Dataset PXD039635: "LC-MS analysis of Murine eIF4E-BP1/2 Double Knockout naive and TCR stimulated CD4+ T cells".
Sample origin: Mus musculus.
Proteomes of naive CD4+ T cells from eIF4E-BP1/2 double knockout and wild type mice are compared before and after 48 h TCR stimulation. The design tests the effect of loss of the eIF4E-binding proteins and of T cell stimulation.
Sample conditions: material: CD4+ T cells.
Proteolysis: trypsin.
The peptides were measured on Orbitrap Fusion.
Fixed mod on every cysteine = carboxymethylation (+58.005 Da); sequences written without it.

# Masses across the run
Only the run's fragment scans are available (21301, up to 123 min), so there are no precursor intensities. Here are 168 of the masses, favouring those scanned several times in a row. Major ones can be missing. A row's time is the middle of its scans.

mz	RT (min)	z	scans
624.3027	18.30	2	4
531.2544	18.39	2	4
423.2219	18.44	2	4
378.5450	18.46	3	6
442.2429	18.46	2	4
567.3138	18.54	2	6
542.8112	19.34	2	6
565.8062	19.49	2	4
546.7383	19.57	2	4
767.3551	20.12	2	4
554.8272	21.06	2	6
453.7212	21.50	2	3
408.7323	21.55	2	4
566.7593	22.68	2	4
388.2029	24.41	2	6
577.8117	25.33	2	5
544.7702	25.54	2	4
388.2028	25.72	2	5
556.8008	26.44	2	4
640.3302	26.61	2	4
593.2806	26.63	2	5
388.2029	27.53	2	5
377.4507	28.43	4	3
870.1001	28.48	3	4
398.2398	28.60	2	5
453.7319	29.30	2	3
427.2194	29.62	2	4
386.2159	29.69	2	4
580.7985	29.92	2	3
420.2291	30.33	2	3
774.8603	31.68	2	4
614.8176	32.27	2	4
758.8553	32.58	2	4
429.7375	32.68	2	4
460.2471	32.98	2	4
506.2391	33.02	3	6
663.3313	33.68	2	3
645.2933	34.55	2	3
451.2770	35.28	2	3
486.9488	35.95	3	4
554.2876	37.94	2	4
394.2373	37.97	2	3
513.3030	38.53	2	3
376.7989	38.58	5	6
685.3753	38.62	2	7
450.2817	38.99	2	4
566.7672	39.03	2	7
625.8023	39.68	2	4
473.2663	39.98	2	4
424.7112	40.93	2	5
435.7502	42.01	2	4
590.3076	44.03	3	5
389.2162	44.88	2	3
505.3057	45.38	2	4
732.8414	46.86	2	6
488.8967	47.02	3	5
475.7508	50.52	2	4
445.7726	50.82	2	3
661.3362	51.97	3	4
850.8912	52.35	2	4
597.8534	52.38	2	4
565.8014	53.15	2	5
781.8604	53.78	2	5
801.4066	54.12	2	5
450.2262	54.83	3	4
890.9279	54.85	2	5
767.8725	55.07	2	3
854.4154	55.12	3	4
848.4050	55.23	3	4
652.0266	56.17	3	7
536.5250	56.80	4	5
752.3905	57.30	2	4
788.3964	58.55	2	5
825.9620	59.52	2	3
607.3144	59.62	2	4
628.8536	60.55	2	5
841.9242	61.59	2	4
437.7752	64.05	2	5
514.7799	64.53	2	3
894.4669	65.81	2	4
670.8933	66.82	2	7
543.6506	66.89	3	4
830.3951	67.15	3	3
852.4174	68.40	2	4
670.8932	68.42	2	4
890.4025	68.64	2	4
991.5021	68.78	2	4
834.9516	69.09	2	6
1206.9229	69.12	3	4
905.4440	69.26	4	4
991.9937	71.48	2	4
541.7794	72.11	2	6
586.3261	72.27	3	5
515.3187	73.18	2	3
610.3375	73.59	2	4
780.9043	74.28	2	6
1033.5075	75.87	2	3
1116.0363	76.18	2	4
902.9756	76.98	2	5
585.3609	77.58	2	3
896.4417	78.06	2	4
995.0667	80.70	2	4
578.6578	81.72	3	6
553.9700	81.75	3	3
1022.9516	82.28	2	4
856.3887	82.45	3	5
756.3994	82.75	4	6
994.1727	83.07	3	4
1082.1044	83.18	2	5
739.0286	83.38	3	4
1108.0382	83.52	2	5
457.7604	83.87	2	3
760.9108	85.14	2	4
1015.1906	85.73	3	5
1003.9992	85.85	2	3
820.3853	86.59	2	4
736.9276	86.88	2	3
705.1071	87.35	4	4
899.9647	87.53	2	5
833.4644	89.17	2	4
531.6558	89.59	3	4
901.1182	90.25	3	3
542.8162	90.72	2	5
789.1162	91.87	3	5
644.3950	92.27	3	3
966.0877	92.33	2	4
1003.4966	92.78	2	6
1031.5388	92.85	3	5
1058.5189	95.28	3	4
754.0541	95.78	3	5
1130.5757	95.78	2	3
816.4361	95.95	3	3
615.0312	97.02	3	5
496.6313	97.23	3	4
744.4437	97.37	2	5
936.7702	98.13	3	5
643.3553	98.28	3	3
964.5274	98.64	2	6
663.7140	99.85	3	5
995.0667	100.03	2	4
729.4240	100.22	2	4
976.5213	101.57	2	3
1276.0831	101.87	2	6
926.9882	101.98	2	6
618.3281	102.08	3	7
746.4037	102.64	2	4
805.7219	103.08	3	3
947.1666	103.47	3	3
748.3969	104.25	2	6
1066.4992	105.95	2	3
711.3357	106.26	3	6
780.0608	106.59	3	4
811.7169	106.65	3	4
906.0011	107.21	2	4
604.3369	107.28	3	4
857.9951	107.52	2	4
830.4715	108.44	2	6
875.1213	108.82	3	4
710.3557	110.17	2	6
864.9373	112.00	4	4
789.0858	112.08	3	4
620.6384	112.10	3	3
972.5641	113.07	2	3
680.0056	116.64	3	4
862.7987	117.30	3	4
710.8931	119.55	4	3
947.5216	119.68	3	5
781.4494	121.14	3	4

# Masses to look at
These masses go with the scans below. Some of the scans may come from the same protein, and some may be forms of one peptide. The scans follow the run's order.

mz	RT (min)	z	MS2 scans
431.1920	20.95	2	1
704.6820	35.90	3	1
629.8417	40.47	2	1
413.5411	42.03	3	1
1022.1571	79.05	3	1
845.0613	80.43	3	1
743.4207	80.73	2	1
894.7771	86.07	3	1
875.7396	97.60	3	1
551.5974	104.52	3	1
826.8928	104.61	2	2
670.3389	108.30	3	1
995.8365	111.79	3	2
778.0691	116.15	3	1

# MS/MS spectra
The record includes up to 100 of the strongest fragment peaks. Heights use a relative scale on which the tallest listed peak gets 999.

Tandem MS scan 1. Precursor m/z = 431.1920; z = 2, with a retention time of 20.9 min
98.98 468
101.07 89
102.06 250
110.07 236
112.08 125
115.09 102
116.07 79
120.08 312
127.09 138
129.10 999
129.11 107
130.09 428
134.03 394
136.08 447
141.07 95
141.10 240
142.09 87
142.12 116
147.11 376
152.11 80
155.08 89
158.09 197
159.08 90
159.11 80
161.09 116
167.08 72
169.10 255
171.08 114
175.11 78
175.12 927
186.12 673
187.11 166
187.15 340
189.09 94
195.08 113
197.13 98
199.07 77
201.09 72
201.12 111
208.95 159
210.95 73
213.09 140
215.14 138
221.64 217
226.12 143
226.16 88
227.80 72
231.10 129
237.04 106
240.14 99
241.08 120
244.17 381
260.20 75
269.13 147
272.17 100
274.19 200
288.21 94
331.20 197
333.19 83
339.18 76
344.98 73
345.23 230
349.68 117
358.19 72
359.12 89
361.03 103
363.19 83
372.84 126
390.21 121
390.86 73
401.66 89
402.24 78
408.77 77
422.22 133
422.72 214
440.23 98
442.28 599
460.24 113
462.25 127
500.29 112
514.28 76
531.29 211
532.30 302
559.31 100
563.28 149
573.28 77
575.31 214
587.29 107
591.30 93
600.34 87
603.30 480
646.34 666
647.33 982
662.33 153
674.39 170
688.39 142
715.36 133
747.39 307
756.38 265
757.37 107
Rank 1: EECPAVR, highly likely
Protein: Protein disulfide-isomerase (P4hb, P09103)
Peak labels: y1 175.12, y2 274.19, y3 345.23, y4 442.28, y4(2+) 221.64, y5 603.30, y1-NH3 158.09, b2-H2O 241.08, a1 102.06, a2 231.10, imm. R 129.11

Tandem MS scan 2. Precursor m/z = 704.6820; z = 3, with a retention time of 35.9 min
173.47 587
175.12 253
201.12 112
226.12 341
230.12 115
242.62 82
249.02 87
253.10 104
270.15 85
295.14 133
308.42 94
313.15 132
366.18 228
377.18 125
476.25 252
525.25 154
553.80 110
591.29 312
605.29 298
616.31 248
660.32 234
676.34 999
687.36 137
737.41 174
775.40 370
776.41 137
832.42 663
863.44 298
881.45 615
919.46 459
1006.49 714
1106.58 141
Rank 1: TQTGHVLGSPQSSGVAEVSDR, almost certain
Protein: E3 ubiquitin-protein ligase RNF213 (Rnf213, E9Q555)
Peak labels: y1 175.12, y3 377.18, y4 476.25, y5 605.29, y6 676.34, y7 775.40, y8 832.42, y9 919.46, y10 1006.49, y12(2+) 616.31, b2 230.12, b9 881.45, b11 1106.58, b3-H2O 313.15, b8-H2O 776.41, b9-H2O 863.44, b14-H2O(2+) 660.32, PQ internal 226.12

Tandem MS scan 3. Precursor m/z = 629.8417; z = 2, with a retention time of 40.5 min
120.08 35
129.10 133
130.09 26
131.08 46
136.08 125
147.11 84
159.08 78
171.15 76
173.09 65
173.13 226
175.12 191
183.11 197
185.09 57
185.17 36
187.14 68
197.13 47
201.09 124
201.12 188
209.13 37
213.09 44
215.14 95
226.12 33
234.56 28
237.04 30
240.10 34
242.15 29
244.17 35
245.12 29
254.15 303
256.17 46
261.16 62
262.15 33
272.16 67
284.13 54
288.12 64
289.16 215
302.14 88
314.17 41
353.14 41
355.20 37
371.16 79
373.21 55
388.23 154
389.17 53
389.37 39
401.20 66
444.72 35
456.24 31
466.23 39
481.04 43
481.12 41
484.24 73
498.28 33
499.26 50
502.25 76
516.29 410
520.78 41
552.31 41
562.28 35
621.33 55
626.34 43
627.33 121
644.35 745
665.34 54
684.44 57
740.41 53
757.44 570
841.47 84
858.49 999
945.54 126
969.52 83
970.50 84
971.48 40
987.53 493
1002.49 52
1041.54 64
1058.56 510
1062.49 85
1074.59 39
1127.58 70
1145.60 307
Rank 1: LSAETLQQVNR, almost certain
Protein: Pseudouridylate synthase 1 homolog (Pus1, Q9WU56)
Peak labels: y1 175.12, y2 289.16, y3 388.23, y4 516.29, y5 644.35, y6 757.44, y7 858.49, y8 987.53, y9 1058.56, y10 1145.60, b2 201.12, b3 272.16, b4 401.20, b5 502.25, y4-NH3 499.26, y5-NH3 627.33, y5-NH3(2+) 314.17, y6-NH3 740.41, y7-NH3 841.47, y8-H2O 969.52, y8-NH3 970.50, y9-NH3 1041.54, y9-H2O(2+) 520.78, y10-H2O 1127.58, b2-H2O 183.11, b3-H2O 254.15, b5-H2O 484.24, a2 173.13, a3 244.17, a4 373.21, prec-NH3(2+) 621.33, SA-CO internal 131.08, SA internal 159.08, AE-CO internal 173.09, TL-CO internal 187.14, TL-H2O internal 197.13, AE internal 201.09, TL internal 215.14, LQ internal 242.15, AET-H2O internal 284.13, SAE internal 288.12, AET internal 302.14, SAET internal 389.17

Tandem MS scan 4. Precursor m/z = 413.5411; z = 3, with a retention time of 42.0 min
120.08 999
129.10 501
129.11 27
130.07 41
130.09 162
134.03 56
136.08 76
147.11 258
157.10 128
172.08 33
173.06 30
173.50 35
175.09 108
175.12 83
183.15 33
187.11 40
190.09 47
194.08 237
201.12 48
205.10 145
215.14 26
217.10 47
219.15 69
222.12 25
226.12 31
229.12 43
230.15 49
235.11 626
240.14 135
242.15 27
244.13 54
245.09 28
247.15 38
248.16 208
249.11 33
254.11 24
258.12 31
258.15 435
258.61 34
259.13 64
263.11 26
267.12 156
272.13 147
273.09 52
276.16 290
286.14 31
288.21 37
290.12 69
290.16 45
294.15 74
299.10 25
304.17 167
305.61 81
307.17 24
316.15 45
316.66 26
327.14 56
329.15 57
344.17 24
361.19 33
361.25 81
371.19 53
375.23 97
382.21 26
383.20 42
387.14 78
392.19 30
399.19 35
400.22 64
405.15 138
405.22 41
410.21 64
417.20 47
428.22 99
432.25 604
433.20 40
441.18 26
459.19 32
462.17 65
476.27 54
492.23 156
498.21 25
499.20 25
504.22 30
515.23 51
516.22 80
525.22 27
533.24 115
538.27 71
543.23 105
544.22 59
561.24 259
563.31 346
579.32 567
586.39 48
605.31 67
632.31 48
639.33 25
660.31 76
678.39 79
Rank 1: CKDGVVFGVEK, almost certain
Protein: Proteasome subunit alpha type-3 (Psma3, O70435)
Peak labels: y1 147.11, y2 276.16, y3 375.23, y4 432.25, y5 579.32, y5(2+) 290.16, y6 678.39, b2 290.12, b3 405.15, b4 462.17, b5 561.24, b6 660.31, y1-H2O 129.10, y1-NH3 130.09, y2-H2O 258.15, y2-NH3 259.13, b2-NH3 273.09, b3-H2O 387.14, b5-H2O 543.23, a1 134.03, a5 533.24, a6 632.31, GV internal 157.10, DG internal 173.06, VE-CO internal 201.12, FG internal 205.10, VF-CO internal 219.15, VE internal 229.12, KD internal 244.13, VF internal 247.15, DGV internal 272.13, GVE internal 286.14, VFG internal 304.17, KDGV internal 400.22, imm. F 120.08

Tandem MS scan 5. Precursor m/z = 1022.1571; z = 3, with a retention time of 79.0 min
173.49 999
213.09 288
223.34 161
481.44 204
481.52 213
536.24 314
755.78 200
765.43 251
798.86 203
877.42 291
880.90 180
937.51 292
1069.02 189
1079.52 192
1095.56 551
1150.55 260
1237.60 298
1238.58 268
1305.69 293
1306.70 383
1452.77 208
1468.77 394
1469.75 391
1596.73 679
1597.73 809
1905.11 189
Rank 1: THTLQLANTDPLYPDFSTTANNICIDK, highly likely
Protein: N-acetylgalactosamine kinase (Galk2, Q68FH4)
Peak labels: y4 536.24, y7 877.42, y10 1150.55, y11 1237.60, y14 1596.73, y14(2+) 798.86, b7 765.43, b10 1095.56, b12 1305.69, b13 1468.77, DP internal 213.09, b12 M+1 1306.70, y14 M+1 1597.73

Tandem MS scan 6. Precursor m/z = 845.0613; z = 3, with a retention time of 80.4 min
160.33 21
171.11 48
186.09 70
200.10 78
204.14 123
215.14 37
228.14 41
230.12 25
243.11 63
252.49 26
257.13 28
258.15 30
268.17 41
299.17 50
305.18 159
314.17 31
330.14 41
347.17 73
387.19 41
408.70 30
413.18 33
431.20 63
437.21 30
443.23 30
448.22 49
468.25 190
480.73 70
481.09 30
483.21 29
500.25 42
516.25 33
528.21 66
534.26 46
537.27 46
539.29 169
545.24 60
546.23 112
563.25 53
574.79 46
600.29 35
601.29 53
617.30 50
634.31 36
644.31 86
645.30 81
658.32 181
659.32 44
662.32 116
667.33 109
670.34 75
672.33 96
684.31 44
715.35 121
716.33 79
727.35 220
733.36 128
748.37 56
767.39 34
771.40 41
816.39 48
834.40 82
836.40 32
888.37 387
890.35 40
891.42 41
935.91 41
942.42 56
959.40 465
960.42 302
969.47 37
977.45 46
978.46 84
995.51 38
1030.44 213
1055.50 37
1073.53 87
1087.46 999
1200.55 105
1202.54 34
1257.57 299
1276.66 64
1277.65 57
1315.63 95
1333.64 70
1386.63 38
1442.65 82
Rank 1: QAFTDVATGSLGQGLGAACGMAYTGK, almost certain
Protein: Transketolase (Tkt, P40142)
Peak labels: y2 204.14, y3 305.18, y4 468.25, y5 539.29, y7 727.35, y8 888.37, y9 959.40, y10 1030.44, y11 1087.46, y12 1200.55, y13 1257.57, y15 1442.65, b2 200.10, b3 347.17, b4 448.22, b5 563.25, b6 662.32, b7 733.36, b8 834.40, b9 891.42, b10 978.46, b14 1333.64, y14-H2O(2+) 684.31, b3-NH3 330.14, b4-NH3 431.20, b5-H2O 545.24, b5-NH3 546.23, b6-H2O 644.31, b6-NH3 645.30, b7-H2O 715.35, b7-NH3 716.33, b8-H2O 816.39, b11-H2O 1073.53, b14-H2O 1315.63, VA internal 171.11, GQ internal 186.09, GLG internal 228.14, ATG internal 230.12, GQG internal 243.11, GSL internal 258.15, LGQ internal 299.17, TDVA internal 387.19

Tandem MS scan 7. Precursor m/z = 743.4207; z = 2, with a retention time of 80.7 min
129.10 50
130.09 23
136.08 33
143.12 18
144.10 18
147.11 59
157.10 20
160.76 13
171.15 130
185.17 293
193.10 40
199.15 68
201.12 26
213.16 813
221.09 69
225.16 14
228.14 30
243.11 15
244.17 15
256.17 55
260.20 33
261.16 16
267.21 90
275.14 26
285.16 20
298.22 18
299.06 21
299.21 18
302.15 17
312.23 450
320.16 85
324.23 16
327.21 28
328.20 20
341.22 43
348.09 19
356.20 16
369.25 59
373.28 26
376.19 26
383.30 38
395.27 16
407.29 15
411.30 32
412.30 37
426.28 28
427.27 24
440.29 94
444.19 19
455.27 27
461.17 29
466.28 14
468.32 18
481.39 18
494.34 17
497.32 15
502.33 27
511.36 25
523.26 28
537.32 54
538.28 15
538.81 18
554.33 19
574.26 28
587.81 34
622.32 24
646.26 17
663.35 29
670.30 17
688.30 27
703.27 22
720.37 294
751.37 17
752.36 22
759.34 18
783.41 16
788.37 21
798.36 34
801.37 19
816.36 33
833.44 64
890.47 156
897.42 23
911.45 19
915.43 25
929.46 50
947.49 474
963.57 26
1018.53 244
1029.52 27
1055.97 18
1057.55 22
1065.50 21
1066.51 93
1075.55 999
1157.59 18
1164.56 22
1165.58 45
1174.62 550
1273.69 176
Rank 1: VLVVGAGGIGCELLK, almost certain
Protein: SUMO-activating enzyme subunit 2 (Uba2, Q9Z1F9)
Peak labels: y1 147.11, y2 260.20, y3 373.28, y4 502.33, y5 663.35, y6 720.37, y7 833.44, y8 890.47, y9 947.49, y10 1018.53, y11 1075.55, y11(2+) 538.28, y12 1174.62, y12(2+) 587.81, y13 1273.69, b2 213.16, b3 312.23, b4 411.30, b5 468.32, y1-H2O 129.10, y1-NH3 130.09, y11-H2O 1057.55, y12-NH3 1157.59, a2 185.17, a4 383.30, VG internal 157.10, VV-CO internal 171.15, VV internal 199.15, VGA internal 228.14, GAGG internal 243.11, VVG internal 256.17, VGAG internal 285.16, VVGA internal 327.21, GCE internal 348.09, LVVG internal 369.25, IGCE internal 461.17

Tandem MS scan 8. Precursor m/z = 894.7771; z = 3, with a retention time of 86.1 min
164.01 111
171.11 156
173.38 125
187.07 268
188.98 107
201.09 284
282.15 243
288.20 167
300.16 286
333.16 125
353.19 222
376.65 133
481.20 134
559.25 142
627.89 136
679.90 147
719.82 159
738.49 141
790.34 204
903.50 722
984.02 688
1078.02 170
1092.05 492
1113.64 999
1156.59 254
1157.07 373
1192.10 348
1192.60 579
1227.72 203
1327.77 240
Rank 1: EGLAESEPMICHTLPLPEGFQVVK, highly likely
Protein: Transcriptional repressor CTCF (Ctcf, Q61164)
Peak labels: y8 903.50, y10 1113.64, y12 1327.77, y17(2+) 984.02, y19(2+) 1092.05, y20(2+) 1156.59, y21(2+) 1192.10, b2 187.07, b3 300.16, b3-H2O 282.15, b4-H2O 353.19, GL internal 171.11, AE internal 201.09, GFQ internal 333.16, PEGFQ internal 559.25, y21(2+) M+1 1192.60

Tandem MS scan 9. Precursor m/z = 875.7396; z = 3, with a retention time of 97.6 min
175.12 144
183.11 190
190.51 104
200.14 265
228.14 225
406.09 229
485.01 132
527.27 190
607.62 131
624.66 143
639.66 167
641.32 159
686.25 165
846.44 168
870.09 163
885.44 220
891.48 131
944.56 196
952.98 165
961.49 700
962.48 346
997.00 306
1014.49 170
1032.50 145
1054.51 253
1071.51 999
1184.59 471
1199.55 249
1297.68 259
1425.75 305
Rank 1: QVCEDAPDNAVQLLGELMNQSHR, almost certain
Protein: N-acetylgalactosamine kinase (Galk2, Q68FH4)
Peak labels: y1 175.12, y4 527.27, y5 641.32, y7 885.44, y8 1014.49, y9 1071.51, y10 1184.59, y11 1297.68, y12 1425.75, y17(2+) 961.49, y18(2+) 997.00, y21(2+) 1199.55, b2 228.14, y15-H2O(2+) 846.44, y17-NH3(2+) 952.98, b6-H2O 686.25, a2 200.14, CED internal 406.09

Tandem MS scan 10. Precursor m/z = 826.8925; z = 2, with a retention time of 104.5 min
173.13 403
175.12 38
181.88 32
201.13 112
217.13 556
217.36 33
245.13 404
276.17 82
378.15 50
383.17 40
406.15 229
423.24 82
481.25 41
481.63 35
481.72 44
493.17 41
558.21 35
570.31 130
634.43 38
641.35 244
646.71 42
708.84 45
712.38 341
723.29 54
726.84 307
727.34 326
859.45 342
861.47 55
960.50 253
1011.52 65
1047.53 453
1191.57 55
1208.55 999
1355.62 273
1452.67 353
Rank 1: TVPFCSTFAAFFTR, almost certain
Protein: Transketolase (Tkt, P40142)
Peak labels: y1 175.12, y2 276.17, y3 423.24, y4 570.31, y5 641.35, y6 712.38, y7 859.45, y8 960.50, y9 1047.53, y10 1208.55, y11 1355.62, y12 1452.67, y12(2+) 726.84, b2 201.13, a2 173.13, PF-CO internal 217.13, PF internal 245.13, PFC internal 406.15, y12(2+) M+1 727.34

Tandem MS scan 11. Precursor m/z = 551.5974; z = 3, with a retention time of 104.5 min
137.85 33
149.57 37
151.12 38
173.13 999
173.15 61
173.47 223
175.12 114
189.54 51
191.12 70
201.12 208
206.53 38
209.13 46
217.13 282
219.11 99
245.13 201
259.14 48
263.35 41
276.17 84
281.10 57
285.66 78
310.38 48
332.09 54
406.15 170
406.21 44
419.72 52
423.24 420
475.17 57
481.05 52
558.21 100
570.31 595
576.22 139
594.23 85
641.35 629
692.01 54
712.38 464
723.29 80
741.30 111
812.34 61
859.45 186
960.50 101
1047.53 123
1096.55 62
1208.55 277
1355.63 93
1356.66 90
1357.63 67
Same neutral mass as scan 10, at another charge and at about the same time. Shared peaks include that scan's y4, y5, y6, y7, y8, y9, y10 and y11.
Rank 1: TVPFCSTFAAFFTR, almost certain
Protein: Transketolase (Tkt, P40142)
Peak labels: y1 175.12, y2 276.17, y3 423.24, y4 570.31, y4(2+) 285.66, y5 641.35, y6 712.38, y7 859.45, y8 960.50, y9 1047.53, y10 1208.55, y11 1355.63, b2 201.12, y2-NH3 259.14, y3-NH3 406.21, a2 173.13, FA-CO internal 191.12, PF-CO internal 217.13, FA internal 219.11, PF internal 245.13, PFC internal 406.15, PFCST internal 594.23

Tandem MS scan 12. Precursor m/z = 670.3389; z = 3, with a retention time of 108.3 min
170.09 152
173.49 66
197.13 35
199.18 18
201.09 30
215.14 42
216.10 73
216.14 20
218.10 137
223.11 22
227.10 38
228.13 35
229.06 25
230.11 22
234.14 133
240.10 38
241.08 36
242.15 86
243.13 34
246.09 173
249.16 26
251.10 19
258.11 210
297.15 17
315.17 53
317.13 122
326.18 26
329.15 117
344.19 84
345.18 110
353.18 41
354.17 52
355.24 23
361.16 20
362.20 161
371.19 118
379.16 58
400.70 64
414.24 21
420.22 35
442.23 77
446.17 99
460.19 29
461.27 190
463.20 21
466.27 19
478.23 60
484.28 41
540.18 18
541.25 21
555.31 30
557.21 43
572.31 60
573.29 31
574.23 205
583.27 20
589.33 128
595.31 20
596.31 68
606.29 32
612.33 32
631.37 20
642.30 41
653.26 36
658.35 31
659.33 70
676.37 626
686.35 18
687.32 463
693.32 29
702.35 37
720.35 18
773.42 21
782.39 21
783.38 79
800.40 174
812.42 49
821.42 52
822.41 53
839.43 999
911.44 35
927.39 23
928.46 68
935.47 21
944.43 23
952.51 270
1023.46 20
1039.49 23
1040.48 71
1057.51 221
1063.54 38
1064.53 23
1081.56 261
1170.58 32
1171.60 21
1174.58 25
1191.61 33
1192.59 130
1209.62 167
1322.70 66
Rank 1: NMAEQIIQEIYSQVQSK, almost certain
Protein: Transketolase (Tkt, P40142)
Peak labels: y2 234.14, y3 362.20, y4 461.27, y5 589.33, y6 676.37, y7 839.43, y7(2+) 420.22, y8 952.51, y9 1081.56, y10 1209.62, y11 1322.70, b2 246.09, b3 317.13, b4 446.17, b5 574.23, b6 687.32, b7 800.40, b8 928.46, b9 1057.51, b10 1170.58, y2-H2O 216.14, y3-H2O 344.19, y3-NH3 345.18, y5-NH3 572.31, y7-H2O 821.42, y9-H2O 1063.54, y9-NH3 1064.53, y10-H2O 1191.61, y10-NH3 1192.59, y10-H2O(2+) 596.31, y13-H2O(2+) 773.42, b2-NH3 229.06, b5-NH3 557.21, b7-H2O 782.39, b7-NH3 783.38, b8-NH3 911.44, b9-H2O 1039.49, b9-NH3 1040.48, a2 218.10, AE internal 201.09, EI-CO internal 215.14, SQ internal 216.10, YS-CO internal 223.11, QV internal 228.13, EQ-CO internal 230.11, EQ-H2O internal 240.10, QI internal 242.15, EI internal 243.13, YS internal 251.10, EQ internal 258.11, SQV internal 315.17, AEQ internal 329.15, EQI-H2O internal 353.18, QII internal 355.24, YSQ-H2O internal 361.16, EQI internal 371.19, YSQ internal 379.16, AEQI internal 442.23, MAEQ internal 460.19, YSQV internal 478.23, EQII internal 484.28

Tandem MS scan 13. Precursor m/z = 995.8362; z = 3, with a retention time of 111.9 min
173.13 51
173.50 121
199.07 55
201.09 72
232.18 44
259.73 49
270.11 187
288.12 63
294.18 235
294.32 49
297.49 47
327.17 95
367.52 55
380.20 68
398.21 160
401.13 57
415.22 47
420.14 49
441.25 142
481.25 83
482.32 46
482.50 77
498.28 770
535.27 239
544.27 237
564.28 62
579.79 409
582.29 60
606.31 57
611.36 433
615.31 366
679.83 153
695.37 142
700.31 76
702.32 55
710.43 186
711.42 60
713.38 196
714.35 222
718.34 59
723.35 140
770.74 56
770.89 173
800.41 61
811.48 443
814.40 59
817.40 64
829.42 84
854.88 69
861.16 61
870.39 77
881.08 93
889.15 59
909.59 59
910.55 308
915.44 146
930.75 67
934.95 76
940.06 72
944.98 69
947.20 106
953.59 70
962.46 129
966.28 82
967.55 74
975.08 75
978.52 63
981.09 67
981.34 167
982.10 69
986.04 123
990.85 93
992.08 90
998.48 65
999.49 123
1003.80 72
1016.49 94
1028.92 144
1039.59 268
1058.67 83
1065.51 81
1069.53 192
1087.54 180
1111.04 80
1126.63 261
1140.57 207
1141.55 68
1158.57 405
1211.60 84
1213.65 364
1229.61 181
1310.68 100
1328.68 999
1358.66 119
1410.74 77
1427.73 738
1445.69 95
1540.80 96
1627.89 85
Rank 1: TGPAATTLSDTAAAESLVDSSEVTVIGFFK, almost certain
Protein: Protein disulfide-isomerase (P4hb, P09103)
Peak labels: y2 294.18, y3 441.25, y4 498.28, y5 611.36, y6 710.43, y7 811.48, y8 910.55, y9 1039.59, y10 1126.63, y11 1213.65, y12 1328.68, b4 327.17, b5 398.21, b8 713.38, b9 800.41, b10 915.44, b11 1016.49, b12 1087.54, b13 1158.57, b14 1229.61, b15 1358.66, b16 1445.69, y12-H2O 1310.68, y13-NH3 1410.74, b5-H2O 380.20, b6-H2O 481.25, b7-H2O 582.29, b8-H2O 695.37, b11-H2O 998.48, b12-H2O 1069.53, b13-H2O 1140.57, b14-H2O 1211.60, AE internal 201.09, DTA-H2O internal 270.11, DTA internal 288.12, SLVD internal 415.22

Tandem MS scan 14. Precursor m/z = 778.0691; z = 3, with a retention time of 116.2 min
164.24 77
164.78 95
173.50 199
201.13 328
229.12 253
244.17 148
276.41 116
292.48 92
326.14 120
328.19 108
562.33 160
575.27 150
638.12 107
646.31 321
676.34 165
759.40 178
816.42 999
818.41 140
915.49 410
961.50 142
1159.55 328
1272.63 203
Rank 1: DLGQYVSVVVLDEVGLAEDSPK, almost certain
Protein: E3 ubiquitin-protein ligase RNF213 (Rnf213, E9Q555)
Peak labels: y2 244.17, y5 575.27, y6 646.31, y7 759.40, y8 816.42, y9 915.49, y11 1159.55, y12 1272.63, b2 229.12, b6 676.34, b9 961.50, a2 201.13, VLD internal 328.19

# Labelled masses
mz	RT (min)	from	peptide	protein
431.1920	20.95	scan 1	EECPAVR	P4hb
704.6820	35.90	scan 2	TQTGHVLGSPQSSGVAEVSDR	Rnf213
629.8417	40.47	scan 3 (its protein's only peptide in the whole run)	LSAETLQQVNR	Pus1 (rests on one peptide)
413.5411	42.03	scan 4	CKDGVVFGVEK	Psma3
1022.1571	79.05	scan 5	THTLQLANTDPLYPDFSTTANNICIDK	Galk2
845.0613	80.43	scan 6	QAFTDVATGSLGQGLGAACGMAYTGK	Tkt
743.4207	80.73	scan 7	VLVVGAGGIGCELLK	Uba2
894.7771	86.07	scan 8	EGLAESEPMICHTLPLPEGFQVVK	Ctcf
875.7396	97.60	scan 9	QVCEDAPDNAVQLLGELMNQSHR	Galk2
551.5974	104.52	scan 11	TVPFCSTFAAFFTR	Tkt
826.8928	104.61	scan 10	TVPFCSTFAAFFTR	Tkt
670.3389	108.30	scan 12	NMAEQIIQEIYSQVQSK	Tkt
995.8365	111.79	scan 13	TGPAATTLSDTAAAESLVDSSEVTVIGFFK	P4hb
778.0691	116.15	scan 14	DLGQYVSVVVLDEVGLAEDSPK	Rnf213

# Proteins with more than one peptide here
- Scans 1 and 13: 2 peptides of Protein disulfide-isomerase (P4hb, P09103). These scans cover residues 135-164 and 312-318 of its 509 residues.
- Scans 2 and 14: 2 peptides of E3 ubiquitin-protein ligase RNF213 (Rnf213, E9Q555). These scans cover residues 2794-2815 and 4499-4519 of its 5148 residues.
- Scans 5 and 9: 2 peptides of N-acetylgalactosamine kinase (Galk2, Q68FH4). These scans cover residues 76-102 and 347-369 of its 458 residues.
- Scans 6, 10, 11 and 12: 3 peptides of Transketolase (Tkt, P40142). These scans cover residues 115-140, 265-281 and 382-395 of its 623 residues.